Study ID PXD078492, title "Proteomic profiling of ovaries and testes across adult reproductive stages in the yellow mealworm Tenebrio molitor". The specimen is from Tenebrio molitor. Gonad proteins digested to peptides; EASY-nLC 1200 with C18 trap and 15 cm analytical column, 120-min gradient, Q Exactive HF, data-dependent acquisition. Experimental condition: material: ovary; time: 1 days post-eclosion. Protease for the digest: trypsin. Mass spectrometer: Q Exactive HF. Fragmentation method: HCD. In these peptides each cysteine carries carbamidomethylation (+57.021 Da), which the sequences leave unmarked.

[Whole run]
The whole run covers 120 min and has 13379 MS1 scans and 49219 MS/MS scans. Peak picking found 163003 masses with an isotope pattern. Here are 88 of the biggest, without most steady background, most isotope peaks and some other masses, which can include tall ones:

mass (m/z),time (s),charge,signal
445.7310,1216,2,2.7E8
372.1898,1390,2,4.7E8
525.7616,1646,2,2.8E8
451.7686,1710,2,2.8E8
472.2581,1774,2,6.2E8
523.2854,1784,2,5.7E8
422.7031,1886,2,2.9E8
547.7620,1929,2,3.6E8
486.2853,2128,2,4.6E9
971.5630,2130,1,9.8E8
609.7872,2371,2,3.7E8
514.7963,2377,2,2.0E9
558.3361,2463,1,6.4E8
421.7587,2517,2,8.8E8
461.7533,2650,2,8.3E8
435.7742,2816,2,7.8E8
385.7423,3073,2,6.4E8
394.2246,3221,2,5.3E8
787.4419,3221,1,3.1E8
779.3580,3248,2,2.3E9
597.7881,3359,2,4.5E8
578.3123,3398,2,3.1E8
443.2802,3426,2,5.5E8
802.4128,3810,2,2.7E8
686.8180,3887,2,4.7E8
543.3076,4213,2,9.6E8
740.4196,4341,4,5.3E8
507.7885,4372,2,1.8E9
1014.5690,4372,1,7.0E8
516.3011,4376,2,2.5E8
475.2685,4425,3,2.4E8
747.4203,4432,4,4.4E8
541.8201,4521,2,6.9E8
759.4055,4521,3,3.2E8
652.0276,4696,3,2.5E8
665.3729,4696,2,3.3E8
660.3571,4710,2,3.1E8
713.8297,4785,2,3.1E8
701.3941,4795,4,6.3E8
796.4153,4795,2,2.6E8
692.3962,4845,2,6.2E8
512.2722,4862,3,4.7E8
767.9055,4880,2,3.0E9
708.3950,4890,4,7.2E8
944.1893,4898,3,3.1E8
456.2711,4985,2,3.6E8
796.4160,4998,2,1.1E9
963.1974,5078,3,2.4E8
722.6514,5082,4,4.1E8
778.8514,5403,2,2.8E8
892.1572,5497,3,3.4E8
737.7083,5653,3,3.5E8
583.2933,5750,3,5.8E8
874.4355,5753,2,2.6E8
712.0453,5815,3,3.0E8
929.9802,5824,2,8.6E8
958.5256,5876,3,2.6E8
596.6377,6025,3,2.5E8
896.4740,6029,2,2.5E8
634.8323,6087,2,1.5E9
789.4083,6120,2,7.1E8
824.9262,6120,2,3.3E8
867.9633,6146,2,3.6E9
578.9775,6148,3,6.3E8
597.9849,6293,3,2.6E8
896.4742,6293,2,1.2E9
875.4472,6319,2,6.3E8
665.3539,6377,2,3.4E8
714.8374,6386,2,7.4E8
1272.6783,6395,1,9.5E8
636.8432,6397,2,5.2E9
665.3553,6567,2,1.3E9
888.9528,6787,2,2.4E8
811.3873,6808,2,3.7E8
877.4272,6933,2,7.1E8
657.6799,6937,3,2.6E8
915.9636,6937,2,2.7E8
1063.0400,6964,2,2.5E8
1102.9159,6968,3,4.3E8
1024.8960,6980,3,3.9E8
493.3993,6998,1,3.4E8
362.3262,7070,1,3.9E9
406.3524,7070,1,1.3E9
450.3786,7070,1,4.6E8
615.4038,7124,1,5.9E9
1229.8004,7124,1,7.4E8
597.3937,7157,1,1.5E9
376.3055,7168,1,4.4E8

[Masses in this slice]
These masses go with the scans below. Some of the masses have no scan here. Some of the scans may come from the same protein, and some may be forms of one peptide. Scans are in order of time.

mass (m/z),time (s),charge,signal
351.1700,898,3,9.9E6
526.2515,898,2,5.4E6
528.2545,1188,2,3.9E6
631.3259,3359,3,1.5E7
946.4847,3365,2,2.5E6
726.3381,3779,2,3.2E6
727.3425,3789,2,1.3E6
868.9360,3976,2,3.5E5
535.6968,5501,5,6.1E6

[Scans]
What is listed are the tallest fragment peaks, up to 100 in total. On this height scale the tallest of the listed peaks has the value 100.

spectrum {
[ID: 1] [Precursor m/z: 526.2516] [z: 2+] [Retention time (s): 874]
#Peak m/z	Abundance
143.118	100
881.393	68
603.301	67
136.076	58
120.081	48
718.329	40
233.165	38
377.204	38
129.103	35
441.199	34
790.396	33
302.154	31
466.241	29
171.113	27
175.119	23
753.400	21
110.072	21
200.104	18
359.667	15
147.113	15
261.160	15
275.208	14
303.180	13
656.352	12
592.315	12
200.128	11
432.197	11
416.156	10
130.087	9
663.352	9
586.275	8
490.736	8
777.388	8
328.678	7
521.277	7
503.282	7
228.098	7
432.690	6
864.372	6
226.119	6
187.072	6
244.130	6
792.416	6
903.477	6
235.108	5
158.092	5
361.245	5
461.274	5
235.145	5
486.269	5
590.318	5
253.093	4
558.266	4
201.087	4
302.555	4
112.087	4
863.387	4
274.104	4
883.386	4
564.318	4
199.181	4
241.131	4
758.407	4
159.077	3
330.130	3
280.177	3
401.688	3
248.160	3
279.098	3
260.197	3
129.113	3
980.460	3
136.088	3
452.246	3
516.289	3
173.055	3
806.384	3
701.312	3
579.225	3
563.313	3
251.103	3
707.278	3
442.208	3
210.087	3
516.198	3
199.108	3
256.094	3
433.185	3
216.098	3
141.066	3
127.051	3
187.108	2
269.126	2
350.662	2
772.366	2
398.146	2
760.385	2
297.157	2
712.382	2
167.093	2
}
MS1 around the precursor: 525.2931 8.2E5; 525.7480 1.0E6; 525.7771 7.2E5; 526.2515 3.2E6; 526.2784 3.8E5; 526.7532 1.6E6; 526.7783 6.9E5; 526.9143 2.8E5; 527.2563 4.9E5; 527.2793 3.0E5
Fragment annotation: 110.07 = imm H; 112.09 = imm R-NH3; 129.11 = imm R; 136.08 = imm Y; 143.12 = a2; 158.09 = y1-NH3; 171.11 = b2; 175.12 = y1; 251.10 = int YD-CO; 253.09 = int DH; 279.10 = int YD; 302.15 = y4++; 303.18 = y2; 350.66 = y5-H2O++; 359.67 = y5++; 416.16 = int YDH; 432.20 = y6-H2O++; 432.69 = y6-NH3++; 441.20 = y6++; 466.24 = y3; 490.74 = y7++; 586.28 = y4-NH3; 603.30 = y4; 718.33 = y5; 863.39 = y6-H2O; 864.37 = y6-NH3; 881.39 = y6; 980.46 = y7
Peptide call: AVYDHYQR
Reliability: 0.99
Source protein: Uncharacterized protein (GEV33_015547, A0A8J6H2Z4)
Apparently also in the isolation window: FLAEEADKK, charge 2, m/z 525.78; its peaks: 147.11 = y1; 261.16 = b2; 275.21 = y2; 461.27 = y4; 590.32 = y5; 790.40 = y7; 903.48 = y8

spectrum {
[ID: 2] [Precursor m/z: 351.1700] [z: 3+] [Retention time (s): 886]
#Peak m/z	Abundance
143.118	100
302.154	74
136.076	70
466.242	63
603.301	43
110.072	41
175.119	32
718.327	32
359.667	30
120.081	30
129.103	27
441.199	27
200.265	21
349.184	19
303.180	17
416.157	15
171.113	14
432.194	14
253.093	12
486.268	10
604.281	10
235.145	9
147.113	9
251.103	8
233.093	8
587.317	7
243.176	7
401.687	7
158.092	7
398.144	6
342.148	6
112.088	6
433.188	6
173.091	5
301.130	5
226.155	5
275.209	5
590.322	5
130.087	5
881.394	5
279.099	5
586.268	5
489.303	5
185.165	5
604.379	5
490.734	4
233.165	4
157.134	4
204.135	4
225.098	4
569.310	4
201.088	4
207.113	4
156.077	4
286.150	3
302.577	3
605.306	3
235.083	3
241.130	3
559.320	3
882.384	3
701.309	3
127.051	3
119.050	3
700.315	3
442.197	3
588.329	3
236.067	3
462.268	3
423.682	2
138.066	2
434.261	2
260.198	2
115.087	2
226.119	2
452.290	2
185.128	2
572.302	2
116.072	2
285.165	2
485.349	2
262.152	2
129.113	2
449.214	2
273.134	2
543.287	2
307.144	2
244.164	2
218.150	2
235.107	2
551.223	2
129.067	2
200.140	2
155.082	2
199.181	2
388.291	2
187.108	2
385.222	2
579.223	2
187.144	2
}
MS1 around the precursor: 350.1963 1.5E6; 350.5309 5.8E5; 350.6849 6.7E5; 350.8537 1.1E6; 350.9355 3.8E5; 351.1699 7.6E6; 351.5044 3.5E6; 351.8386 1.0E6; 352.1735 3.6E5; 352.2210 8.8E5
The same neutral mass as scan 1, in a different charge state and at about the same time. Shared peaks include that scan's y3, y4, y4++, y5, y5++, y6, y6++ and y7++.
Fragment annotation: 110.07 = imm H; 112.09 = imm R-NH3; 129.11 = imm R; 136.08 = imm Y; 143.12 = a2; 158.09 = y1-NH3; 171.11 = b2; 175.12 = y1; 225.10 = int DH-CO; 251.10 = int YD-CO; 253.09 = int DH; 273.13 = int HY-CO; 279.10 = int YD; 285.17 = y2-H2O; 286.15 = y2-NH3; 301.13 = int HY; 302.15 = y4++; 303.18 = y2; 359.67 = y5++; 416.16 = int YDH; 432.19 = y6-H2O++; 441.20 = y6++; 449.21 = y3-NH3; 466.24 = y3; 490.73 = y7++; 579.22 = int YDHY; 586.27 = b5; 603.30 = y4; 700.32 = y5-H2O; 718.33 = y5; 881.39 = y6
Peptide call: AVYDHYQR
Reliability: 0.99
Source protein: Uncharacterized protein (GEV33_015547, A0A8J6H2Z4)

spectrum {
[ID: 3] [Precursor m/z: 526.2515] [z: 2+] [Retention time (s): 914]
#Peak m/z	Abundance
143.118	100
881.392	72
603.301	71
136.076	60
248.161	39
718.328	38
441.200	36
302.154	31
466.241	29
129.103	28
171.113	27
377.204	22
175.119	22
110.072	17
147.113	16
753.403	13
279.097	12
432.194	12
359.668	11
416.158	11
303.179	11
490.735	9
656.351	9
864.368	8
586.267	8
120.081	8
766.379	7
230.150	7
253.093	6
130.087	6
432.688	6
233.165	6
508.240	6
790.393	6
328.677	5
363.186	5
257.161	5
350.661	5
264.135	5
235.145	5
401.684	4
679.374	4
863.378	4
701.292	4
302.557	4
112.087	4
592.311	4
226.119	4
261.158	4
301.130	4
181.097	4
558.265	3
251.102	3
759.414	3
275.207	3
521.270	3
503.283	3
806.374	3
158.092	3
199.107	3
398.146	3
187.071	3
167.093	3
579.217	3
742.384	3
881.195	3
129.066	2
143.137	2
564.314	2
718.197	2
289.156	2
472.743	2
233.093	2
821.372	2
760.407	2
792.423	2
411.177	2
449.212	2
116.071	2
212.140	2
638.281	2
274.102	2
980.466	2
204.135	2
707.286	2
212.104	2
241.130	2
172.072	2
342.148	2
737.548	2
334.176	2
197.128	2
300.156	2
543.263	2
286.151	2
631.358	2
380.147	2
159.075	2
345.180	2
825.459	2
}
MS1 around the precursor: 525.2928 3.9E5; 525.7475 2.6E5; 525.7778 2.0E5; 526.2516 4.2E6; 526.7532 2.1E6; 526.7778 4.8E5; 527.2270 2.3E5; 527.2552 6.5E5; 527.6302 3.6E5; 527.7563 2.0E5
The same precursor as scan 1. Shared peaks include scan 1's y4, y4++, y5, y5++, y6, y6++, y7 and y7++.
Fragment annotation: 110.07 = imm H; 112.09 = imm R-NH3; 136.08 = imm Y; 143.12 = a2; 158.09 = y1-NH3; 171.11 = b2; 175.12 = y1; 251.10 = int YD-CO; 253.09 = int DH; 279.10 = int YD; 286.15 = y2-NH3; 301.13 = int HY; 302.15 = y4++; 303.18 = y2; 334.18 = b3; 350.66 = y5-H2O++; 359.67 = y5++; 416.16 = int YDH; 432.19 = y6-H2O++; 432.69 = y6-NH3++; 441.20 = y6++; 466.24 = y3; 490.74 = y7++; 558.27 = a5; 579.22 = int YDHY; 586.27 = b5; 603.30 = y4; 718.33 = y5; 863.38 = y6-H2O; 864.37 = y6-NH3; 881.39 = y6; 980.47 = y7
Peptide call: AVYDHYQR
Reliability: 0.99
Source protein: Uncharacterized protein (GEV33_015547, A0A8J6H2Z4)

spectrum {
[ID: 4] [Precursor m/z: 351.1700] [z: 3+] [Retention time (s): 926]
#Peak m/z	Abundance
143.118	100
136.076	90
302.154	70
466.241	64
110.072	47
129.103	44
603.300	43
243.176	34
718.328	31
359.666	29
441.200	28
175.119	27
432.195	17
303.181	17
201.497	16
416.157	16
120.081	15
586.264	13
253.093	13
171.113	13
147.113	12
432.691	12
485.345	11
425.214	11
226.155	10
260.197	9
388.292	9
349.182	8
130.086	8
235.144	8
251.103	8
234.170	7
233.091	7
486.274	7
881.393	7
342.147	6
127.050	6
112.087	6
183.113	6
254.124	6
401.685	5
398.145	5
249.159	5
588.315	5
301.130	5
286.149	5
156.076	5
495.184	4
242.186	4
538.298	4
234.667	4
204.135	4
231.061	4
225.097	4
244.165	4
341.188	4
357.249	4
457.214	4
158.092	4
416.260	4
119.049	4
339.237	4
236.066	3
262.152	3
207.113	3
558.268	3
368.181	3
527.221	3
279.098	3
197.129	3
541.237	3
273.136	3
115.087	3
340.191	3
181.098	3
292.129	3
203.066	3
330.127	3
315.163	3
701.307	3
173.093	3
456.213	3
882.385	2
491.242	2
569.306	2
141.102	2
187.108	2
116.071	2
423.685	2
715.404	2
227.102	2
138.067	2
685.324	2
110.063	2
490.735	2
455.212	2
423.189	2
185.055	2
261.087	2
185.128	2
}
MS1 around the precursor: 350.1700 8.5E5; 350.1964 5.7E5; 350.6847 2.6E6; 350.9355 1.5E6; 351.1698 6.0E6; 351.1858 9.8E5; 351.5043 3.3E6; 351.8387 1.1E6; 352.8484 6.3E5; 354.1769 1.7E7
The same precursor as scan 2. Recurring here: scan 2's y3, y4, y4++, y5, y5++, y6, y6++ and y7++.
Fragment annotation: 110.07 = imm H; 112.09 = imm R-NH3; 136.08 = imm Y; 143.12 = a2; 158.09 = y1-NH3; 171.11 = b2; 175.12 = y1; 225.10 = int DH-CO; 251.10 = int YD-CO; 253.09 = int DH; 273.14 = int HY-CO; 279.10 = int YD; 286.15 = y2-NH3; 292.13 = int YQ; 301.13 = int HY; 302.15 = y4++; 303.18 = y2; 359.67 = y5++; 416.16 = int YDH; 432.20 = y6-H2O++; 432.69 = y6-NH3++; 441.20 = y6++; 466.24 = y3; 490.74 = y7++; 491.24 = y7++ M+1; 558.27 = a5; 586.26 = b5; 603.30 = y4; 701.31 = y5-NH3; 718.33 = y5; 881.39 = y6
Peptide call: AVYDHYQR
Reliability: 0.99
Source protein: Uncharacterized protein (GEV33_015547, A0A8J6H2Z4)

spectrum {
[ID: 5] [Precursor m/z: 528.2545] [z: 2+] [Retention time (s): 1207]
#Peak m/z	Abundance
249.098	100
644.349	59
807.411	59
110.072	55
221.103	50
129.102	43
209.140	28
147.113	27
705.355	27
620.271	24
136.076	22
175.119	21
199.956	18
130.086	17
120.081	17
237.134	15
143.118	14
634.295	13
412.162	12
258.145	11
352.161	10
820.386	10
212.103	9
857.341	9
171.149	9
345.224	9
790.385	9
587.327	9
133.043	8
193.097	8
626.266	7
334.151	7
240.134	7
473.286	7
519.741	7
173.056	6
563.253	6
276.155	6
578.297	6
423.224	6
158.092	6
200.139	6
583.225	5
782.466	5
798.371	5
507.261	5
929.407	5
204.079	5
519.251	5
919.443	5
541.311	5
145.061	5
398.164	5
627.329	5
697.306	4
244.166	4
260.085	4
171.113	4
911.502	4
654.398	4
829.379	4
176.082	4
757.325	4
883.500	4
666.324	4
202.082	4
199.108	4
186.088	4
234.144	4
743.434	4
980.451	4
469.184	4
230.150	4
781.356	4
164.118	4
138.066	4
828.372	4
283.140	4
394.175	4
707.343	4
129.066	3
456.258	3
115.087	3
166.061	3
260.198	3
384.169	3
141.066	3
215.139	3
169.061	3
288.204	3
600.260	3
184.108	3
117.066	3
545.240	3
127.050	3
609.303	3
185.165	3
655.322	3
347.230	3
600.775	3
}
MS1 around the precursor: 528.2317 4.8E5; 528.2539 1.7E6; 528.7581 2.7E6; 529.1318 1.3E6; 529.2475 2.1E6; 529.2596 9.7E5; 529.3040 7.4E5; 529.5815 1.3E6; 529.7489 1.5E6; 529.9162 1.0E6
Fragment annotation: 110.07 = imm H; 136.08 = imm Y; 143.12 = int GI-CO; 158.09 = y1-NH3; 171.11 = int GI; 175.12 = y1; 186.09 = int QG; 221.10 = a2; 249.10 = b2; 288.20 = y2; 345.22 = y3; 384.17 = a3; 412.16 = b3; 456.26 = y4-NH3; 469.18 = b4; 473.29 = y4; 519.25 = precursor-H2O++; 519.74 = precursor-NH3++; 583.23 = b5; 587.33 = y5; 644.35 = y6; 790.39 = y7-NH3; 807.41 = y7
Peptide call: [Gln->pyro-Glu]-QHYGNQGIR
Reliability: 0.99
Source protein: Uncharacterized protein (GEV33_015547, A0A8J6H2Z4)

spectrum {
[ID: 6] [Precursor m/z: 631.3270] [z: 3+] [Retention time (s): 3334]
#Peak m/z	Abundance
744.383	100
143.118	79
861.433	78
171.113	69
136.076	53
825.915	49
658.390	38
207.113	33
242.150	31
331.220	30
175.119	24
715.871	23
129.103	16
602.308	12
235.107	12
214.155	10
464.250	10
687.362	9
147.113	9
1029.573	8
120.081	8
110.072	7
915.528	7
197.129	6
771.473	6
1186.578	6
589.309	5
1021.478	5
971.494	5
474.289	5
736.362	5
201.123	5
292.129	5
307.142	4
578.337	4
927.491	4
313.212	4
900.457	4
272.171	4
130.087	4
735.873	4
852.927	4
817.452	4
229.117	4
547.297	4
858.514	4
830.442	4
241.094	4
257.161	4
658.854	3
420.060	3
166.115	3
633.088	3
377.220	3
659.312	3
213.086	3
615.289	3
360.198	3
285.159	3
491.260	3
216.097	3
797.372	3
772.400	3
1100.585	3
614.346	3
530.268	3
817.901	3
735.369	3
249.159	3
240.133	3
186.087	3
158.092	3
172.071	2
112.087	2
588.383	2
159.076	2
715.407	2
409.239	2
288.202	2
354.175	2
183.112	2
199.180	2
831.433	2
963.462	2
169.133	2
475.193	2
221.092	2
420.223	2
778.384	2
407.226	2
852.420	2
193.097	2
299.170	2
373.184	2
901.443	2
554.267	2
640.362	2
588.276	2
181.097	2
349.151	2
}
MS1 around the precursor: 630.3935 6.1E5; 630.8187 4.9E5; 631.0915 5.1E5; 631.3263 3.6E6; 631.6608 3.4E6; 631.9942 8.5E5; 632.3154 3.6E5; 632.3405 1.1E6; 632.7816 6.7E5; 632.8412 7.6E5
Fragment annotation: 112.09 = imm R-NH3; 136.08 = imm Y; 143.12 = a2; 158.09 = y1-NH3; 166.12 = y2++; 171.11 = b2; 172.07 = int GGG; 175.12 = y1; 183.11 = int IS-H2O; 193.10 = int YG-CO; 201.12 = int IS; 207.11 = int AY-CO; 214.16 = a3; 216.10 = int SQ; 221.09 = int YG; 235.11 = int AY; 242.15 = b3; 292.13 = int AYG; 313.21 = y2-H2O; 331.22 = y2; 349.15 = int AYGG; 373.18 = int TDR; 530.27 = y4-NH3; 547.30 = y4; 602.31 = y10++; 658.85 = y11++; 659.31 = y5-NH3; 687.36 = y12++; 715.87 = y13++; 735.87 = y14-NH3++; 744.38 = y14++; 772.40 = y6-NH3; 825.92 = y15++; 852.42 = y16-H2O++; 852.93 = y16-NH3++; 861.43 = y16++; 900.46 = y7-NH3; 971.49 = y8-NH3; 1186.58 = y10-NH3
Peptide call: AVAYGGGISQAQIETDRR
Reliability: 0.99
Source protein: Uncharacterized protein (GEV33_015547, A0A8J6H2Z4)

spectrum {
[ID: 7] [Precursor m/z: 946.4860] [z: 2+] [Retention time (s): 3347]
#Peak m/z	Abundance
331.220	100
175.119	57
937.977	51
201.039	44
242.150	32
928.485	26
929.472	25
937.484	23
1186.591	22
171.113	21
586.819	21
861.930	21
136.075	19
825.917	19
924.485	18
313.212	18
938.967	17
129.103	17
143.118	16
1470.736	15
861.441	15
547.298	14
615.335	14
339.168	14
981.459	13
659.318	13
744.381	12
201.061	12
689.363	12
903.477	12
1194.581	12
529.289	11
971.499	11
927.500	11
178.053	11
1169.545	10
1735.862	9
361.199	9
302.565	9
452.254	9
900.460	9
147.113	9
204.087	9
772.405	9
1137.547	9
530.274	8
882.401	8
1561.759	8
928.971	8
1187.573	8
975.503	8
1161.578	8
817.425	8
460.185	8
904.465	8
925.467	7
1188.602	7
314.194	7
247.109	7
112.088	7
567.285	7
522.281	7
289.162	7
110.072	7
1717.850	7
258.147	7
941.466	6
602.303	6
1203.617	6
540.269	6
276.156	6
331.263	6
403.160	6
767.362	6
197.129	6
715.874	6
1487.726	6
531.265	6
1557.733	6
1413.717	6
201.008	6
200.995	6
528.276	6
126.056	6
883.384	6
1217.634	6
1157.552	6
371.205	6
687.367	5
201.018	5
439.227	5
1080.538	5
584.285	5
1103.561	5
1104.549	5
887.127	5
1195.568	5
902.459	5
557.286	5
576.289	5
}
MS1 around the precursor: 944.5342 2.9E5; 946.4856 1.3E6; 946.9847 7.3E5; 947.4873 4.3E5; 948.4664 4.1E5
The same neutral mass as scan 6, at another charge and at about the same time. The peaks in common include that scan's y2, y4, y10++, y12++, y13++, y14++, y15++ and y16++.
Fragment annotation: 112.09 = imm R-NH3; 136.08 = imm Y; 143.12 = a2; 171.11 = b2; 175.12 = y1; 242.15 = b3; 258.15 = int GIS; 313.21 = y2-H2O; 314.19 = y2-NH3; 331.22 = y2; 529.29 = y4-H2O; 530.27 = y4-NH3; 547.30 = y4; 576.29 = b7; 602.30 = y10++; 659.32 = y5-NH3; 687.37 = y12++; 689.36 = b8; 715.87 = y13++; 744.38 = y14++; 772.41 = y6-NH3; 825.92 = y15++; 861.44 = y16++; 900.46 = y7-NH3; 902.46 = y17-NH3++; 904.47 = b10; 937.48 = precursor-H2O++; 937.98 = precursor-NH3++; 971.50 = y8-NH3; 975.50 = b11; 1103.56 = b12; 1186.59 = y10-NH3; 1203.62 = y10; 1413.72 = y13-NH3; 1470.74 = y14-NH3; 1561.76 = b16; 1717.85 = b17
Peptide call: AVAYGGGISQAQIETDRR
Reliability: 0.99
Source protein: Uncharacterized protein (GEV33_015547, A0A8J6H2Z4)

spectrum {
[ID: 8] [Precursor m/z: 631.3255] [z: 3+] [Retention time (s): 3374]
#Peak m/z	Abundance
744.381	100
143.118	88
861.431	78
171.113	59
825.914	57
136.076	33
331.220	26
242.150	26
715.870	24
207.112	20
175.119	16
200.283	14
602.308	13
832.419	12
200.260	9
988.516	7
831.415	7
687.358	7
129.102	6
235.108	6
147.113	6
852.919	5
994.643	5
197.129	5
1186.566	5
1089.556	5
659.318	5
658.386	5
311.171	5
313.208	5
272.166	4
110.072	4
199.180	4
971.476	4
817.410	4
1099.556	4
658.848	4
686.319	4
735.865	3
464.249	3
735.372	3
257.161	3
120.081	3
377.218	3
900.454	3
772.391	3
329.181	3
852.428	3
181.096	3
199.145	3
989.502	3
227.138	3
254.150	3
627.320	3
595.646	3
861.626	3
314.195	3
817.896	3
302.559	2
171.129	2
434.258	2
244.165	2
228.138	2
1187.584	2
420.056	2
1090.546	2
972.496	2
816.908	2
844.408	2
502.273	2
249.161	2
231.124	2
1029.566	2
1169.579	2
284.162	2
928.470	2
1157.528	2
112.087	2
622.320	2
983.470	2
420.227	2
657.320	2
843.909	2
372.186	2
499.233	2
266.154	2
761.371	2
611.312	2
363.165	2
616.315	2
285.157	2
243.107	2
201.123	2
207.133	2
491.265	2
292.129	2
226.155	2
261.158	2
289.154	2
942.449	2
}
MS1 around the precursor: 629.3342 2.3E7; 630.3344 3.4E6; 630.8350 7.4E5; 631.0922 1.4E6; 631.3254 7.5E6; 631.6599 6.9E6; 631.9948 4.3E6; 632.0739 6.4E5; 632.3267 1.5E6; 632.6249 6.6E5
The same neutral mass as scan 7, in a different charge state and at about the same time. Recurring here: that scan's y1, y2, y10++, y12++, y13++, y14++, y15++ and y16++.
Fragment annotation: 112.09 = imm R-NH3; 136.08 = imm Y; 143.12 = a2; 171.11 = b2; 175.12 = y1; 201.12 = int IS; 207.11 = int AY-CO; 235.11 = int AY; 242.15 = b3; 285.16 = int GGGI; 292.13 = int AYG; 311.17 = int ISQ-H2O; 313.21 = y2-H2O; 314.20 = y2-NH3; 329.18 = int ISQ; 331.22 = y2; 602.31 = y10++; 658.85 = y11++; 687.36 = y12++; 715.87 = y13++; 735.37 = y14-H2O++; 735.87 = y14-NH3++; 744.38 = y14++; 772.39 = y6-NH3; 816.91 = y15-H2O++; 817.41 = y15-H2O++ M+1; 825.91 = y15++; 852.43 = y16-H2O++; 852.92 = y16-NH3++; 861.43 = y16++; 900.45 = y7-NH3; 988.52 = y8; 1099.56 = y9-NH3
Peptide call: AVAYGGGISQAQIETDRR
Reliability: 0.99
Source protein: Uncharacterized protein (GEV33_015547, A0A8J6H2Z4)

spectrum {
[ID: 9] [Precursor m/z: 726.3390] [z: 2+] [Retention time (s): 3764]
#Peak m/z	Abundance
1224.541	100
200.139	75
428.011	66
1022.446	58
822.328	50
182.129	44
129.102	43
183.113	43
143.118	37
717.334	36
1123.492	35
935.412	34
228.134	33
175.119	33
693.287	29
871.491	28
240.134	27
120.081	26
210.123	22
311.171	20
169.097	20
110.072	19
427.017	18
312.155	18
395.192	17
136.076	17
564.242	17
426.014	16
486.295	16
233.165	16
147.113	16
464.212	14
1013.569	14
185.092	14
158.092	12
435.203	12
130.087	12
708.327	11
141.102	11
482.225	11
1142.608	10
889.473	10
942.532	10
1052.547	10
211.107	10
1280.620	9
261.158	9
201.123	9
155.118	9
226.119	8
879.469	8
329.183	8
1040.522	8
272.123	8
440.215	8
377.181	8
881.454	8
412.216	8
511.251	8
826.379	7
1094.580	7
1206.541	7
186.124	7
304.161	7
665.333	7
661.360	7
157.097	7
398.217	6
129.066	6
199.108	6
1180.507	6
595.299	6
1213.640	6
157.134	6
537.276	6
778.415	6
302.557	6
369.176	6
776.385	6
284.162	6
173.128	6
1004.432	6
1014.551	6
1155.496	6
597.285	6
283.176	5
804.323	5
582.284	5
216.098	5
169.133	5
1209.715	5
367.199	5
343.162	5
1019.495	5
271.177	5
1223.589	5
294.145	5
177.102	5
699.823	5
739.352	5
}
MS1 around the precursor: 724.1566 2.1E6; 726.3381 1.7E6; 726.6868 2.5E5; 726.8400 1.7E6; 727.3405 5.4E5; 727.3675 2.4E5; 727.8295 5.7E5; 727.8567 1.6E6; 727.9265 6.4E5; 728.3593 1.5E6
Fragment annotation: 158.09 = y1-NH3; 173.13 = int VT-CO; 175.12 = y1; 183.11 = int VT-H2O; 200.14 = a2; 201.12 = int VT; 210.12 = b2-H2O; 211.11 = b2-NH3; 228.13 = b2; 304.16 = y2; 311.17 = b3-H2O; 312.16 = b3-NH3; 329.18 = b3; 412.22 = b4-H2O; 435.20 = y3; 564.24 = y4; 693.29 = y5; 717.33 = precursor-H2O++; 804.32 = y6-H2O; 822.33 = y6; 935.41 = y7; 1004.43 = y8-H2O; 1022.45 = y8; 1123.49 = y9; 1206.54 = y10-H2O; 1224.54 = y10
Peptide call: QVTTSLEEEMER
Reliability: 0.99
Source protein: Uncharacterized protein (GEV33_015547, A0A8J6H2Z4)

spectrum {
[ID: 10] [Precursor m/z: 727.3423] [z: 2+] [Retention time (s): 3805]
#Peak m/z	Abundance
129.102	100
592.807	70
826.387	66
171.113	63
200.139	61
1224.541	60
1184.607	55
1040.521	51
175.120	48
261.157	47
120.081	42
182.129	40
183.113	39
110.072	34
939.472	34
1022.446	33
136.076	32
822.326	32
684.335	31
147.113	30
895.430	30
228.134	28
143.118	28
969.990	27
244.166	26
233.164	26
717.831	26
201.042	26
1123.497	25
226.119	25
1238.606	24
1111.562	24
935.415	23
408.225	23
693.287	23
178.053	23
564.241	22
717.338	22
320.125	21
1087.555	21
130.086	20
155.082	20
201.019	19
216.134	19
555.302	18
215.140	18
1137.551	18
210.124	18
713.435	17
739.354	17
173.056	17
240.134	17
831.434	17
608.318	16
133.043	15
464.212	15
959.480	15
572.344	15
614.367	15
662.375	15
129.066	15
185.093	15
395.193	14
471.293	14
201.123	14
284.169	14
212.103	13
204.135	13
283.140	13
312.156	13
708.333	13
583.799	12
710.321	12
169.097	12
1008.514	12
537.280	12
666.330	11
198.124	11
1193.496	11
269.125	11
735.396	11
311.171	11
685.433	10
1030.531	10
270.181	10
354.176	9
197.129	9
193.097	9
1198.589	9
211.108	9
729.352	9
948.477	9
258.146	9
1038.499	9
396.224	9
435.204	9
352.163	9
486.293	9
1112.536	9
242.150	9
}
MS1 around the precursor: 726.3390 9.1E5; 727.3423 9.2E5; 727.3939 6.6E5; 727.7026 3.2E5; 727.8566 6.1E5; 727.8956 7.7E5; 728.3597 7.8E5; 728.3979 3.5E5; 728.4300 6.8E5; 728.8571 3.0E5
Fragment annotation: 175.12 = y1; 200.14 = a2; 210.12 = b2-H2O; 211.11 = b2-NH3; 228.13 = b2; 311.17 = b3-H2O; 312.16 = b3-NH3; 435.20 = y3; 564.24 = y4; 693.29 = y5; 717.34 = precursor-H2O++; 717.83 = precursor-NH3++; 822.33 = y6; 935.42 = y7; 1022.45 = y8; 1123.50 = y9; 1224.54 = y10
Peptide call: QVTTSLEEEMER via the M+2 peak
Reliability: 0.99
Source protein: Uncharacterized protein (GEV33_015547, A0A8J6H2Z4)

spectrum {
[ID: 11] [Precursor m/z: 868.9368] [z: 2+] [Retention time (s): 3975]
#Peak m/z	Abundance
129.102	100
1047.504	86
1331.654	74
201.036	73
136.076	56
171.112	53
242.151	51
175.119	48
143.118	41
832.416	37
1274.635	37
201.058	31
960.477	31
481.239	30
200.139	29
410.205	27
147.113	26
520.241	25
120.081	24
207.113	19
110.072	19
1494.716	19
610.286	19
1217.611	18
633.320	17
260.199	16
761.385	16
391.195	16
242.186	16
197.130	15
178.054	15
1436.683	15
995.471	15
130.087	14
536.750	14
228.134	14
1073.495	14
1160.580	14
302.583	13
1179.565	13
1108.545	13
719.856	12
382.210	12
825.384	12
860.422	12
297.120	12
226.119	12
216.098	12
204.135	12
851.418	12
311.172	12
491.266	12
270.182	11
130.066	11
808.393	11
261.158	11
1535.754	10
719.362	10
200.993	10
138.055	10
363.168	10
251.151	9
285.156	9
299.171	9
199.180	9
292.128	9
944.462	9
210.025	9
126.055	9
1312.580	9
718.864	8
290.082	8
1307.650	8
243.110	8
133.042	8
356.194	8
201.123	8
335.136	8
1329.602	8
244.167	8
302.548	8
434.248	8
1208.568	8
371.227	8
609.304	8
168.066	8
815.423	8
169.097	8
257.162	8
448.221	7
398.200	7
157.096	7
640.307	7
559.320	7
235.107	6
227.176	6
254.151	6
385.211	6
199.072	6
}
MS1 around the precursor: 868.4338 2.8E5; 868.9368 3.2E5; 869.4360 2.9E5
Fragment annotation: 136.08 = imm Y; 143.12 = a2; 171.11 = b2; 175.12 = y1; 228.13 = int GGI; 242.15 = b3; 285.16 = int GGGI; 292.13 = int AYG; 335.14 = int YGGG; 391.20 = y3; 520.24 = y4; 609.30 = y11++; 633.32 = y5; 761.39 = y6; 832.42 = y7; 960.48 = y8; 1047.50 = y9; 1160.58 = y10; 1217.61 = y11; 1274.64 = y12; 1331.65 = y13; 1494.72 = y14
Peptide call: AVAYGGGISQAQIETDR via the M+1 peak
Reliability: 0.99
Source protein: Uncharacterized protein (GEV33_015547, A0A8J6H2Z4)

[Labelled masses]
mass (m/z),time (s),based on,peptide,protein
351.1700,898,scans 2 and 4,AVYDHYQR,Uncharacterized protein (A0A8J6H2Z4)
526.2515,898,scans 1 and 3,AVYDHYQR,Uncharacterized protein (A0A8J6H2Z4)
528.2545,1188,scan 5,[Gln->pyro-Glu]-QHYGNQGIR,Uncharacterized protein (A0A8J6H2Z4)
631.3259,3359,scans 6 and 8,AVAYGGGISQAQIETDRR,Uncharacterized protein (A0A8J6H2Z4)
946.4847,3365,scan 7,AVAYGGGISQAQIETDRR,Uncharacterized protein (A0A8J6H2Z4)
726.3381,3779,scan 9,QVTTSLEEEMER,Uncharacterized protein (A0A8J6H2Z4)
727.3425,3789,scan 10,QVTTSLEEEMER via the M+2 peak,Uncharacterized protein (A0A8J6H2Z4)
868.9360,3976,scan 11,AVAYGGGISQAQIETDR via the M+1 peak,Uncharacterized protein (A0A8J6H2Z4)
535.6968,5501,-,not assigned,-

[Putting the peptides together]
- Scans 1, 2, 3, 4, 5, 6, 7, 8, 9, 10 and 11: 5 peptides of Uncharacterized protein (GEV33_015547, A0A8J6H2Z4). These scans cover residues 22-33, 38-63 and 83-91 of its 604 residues.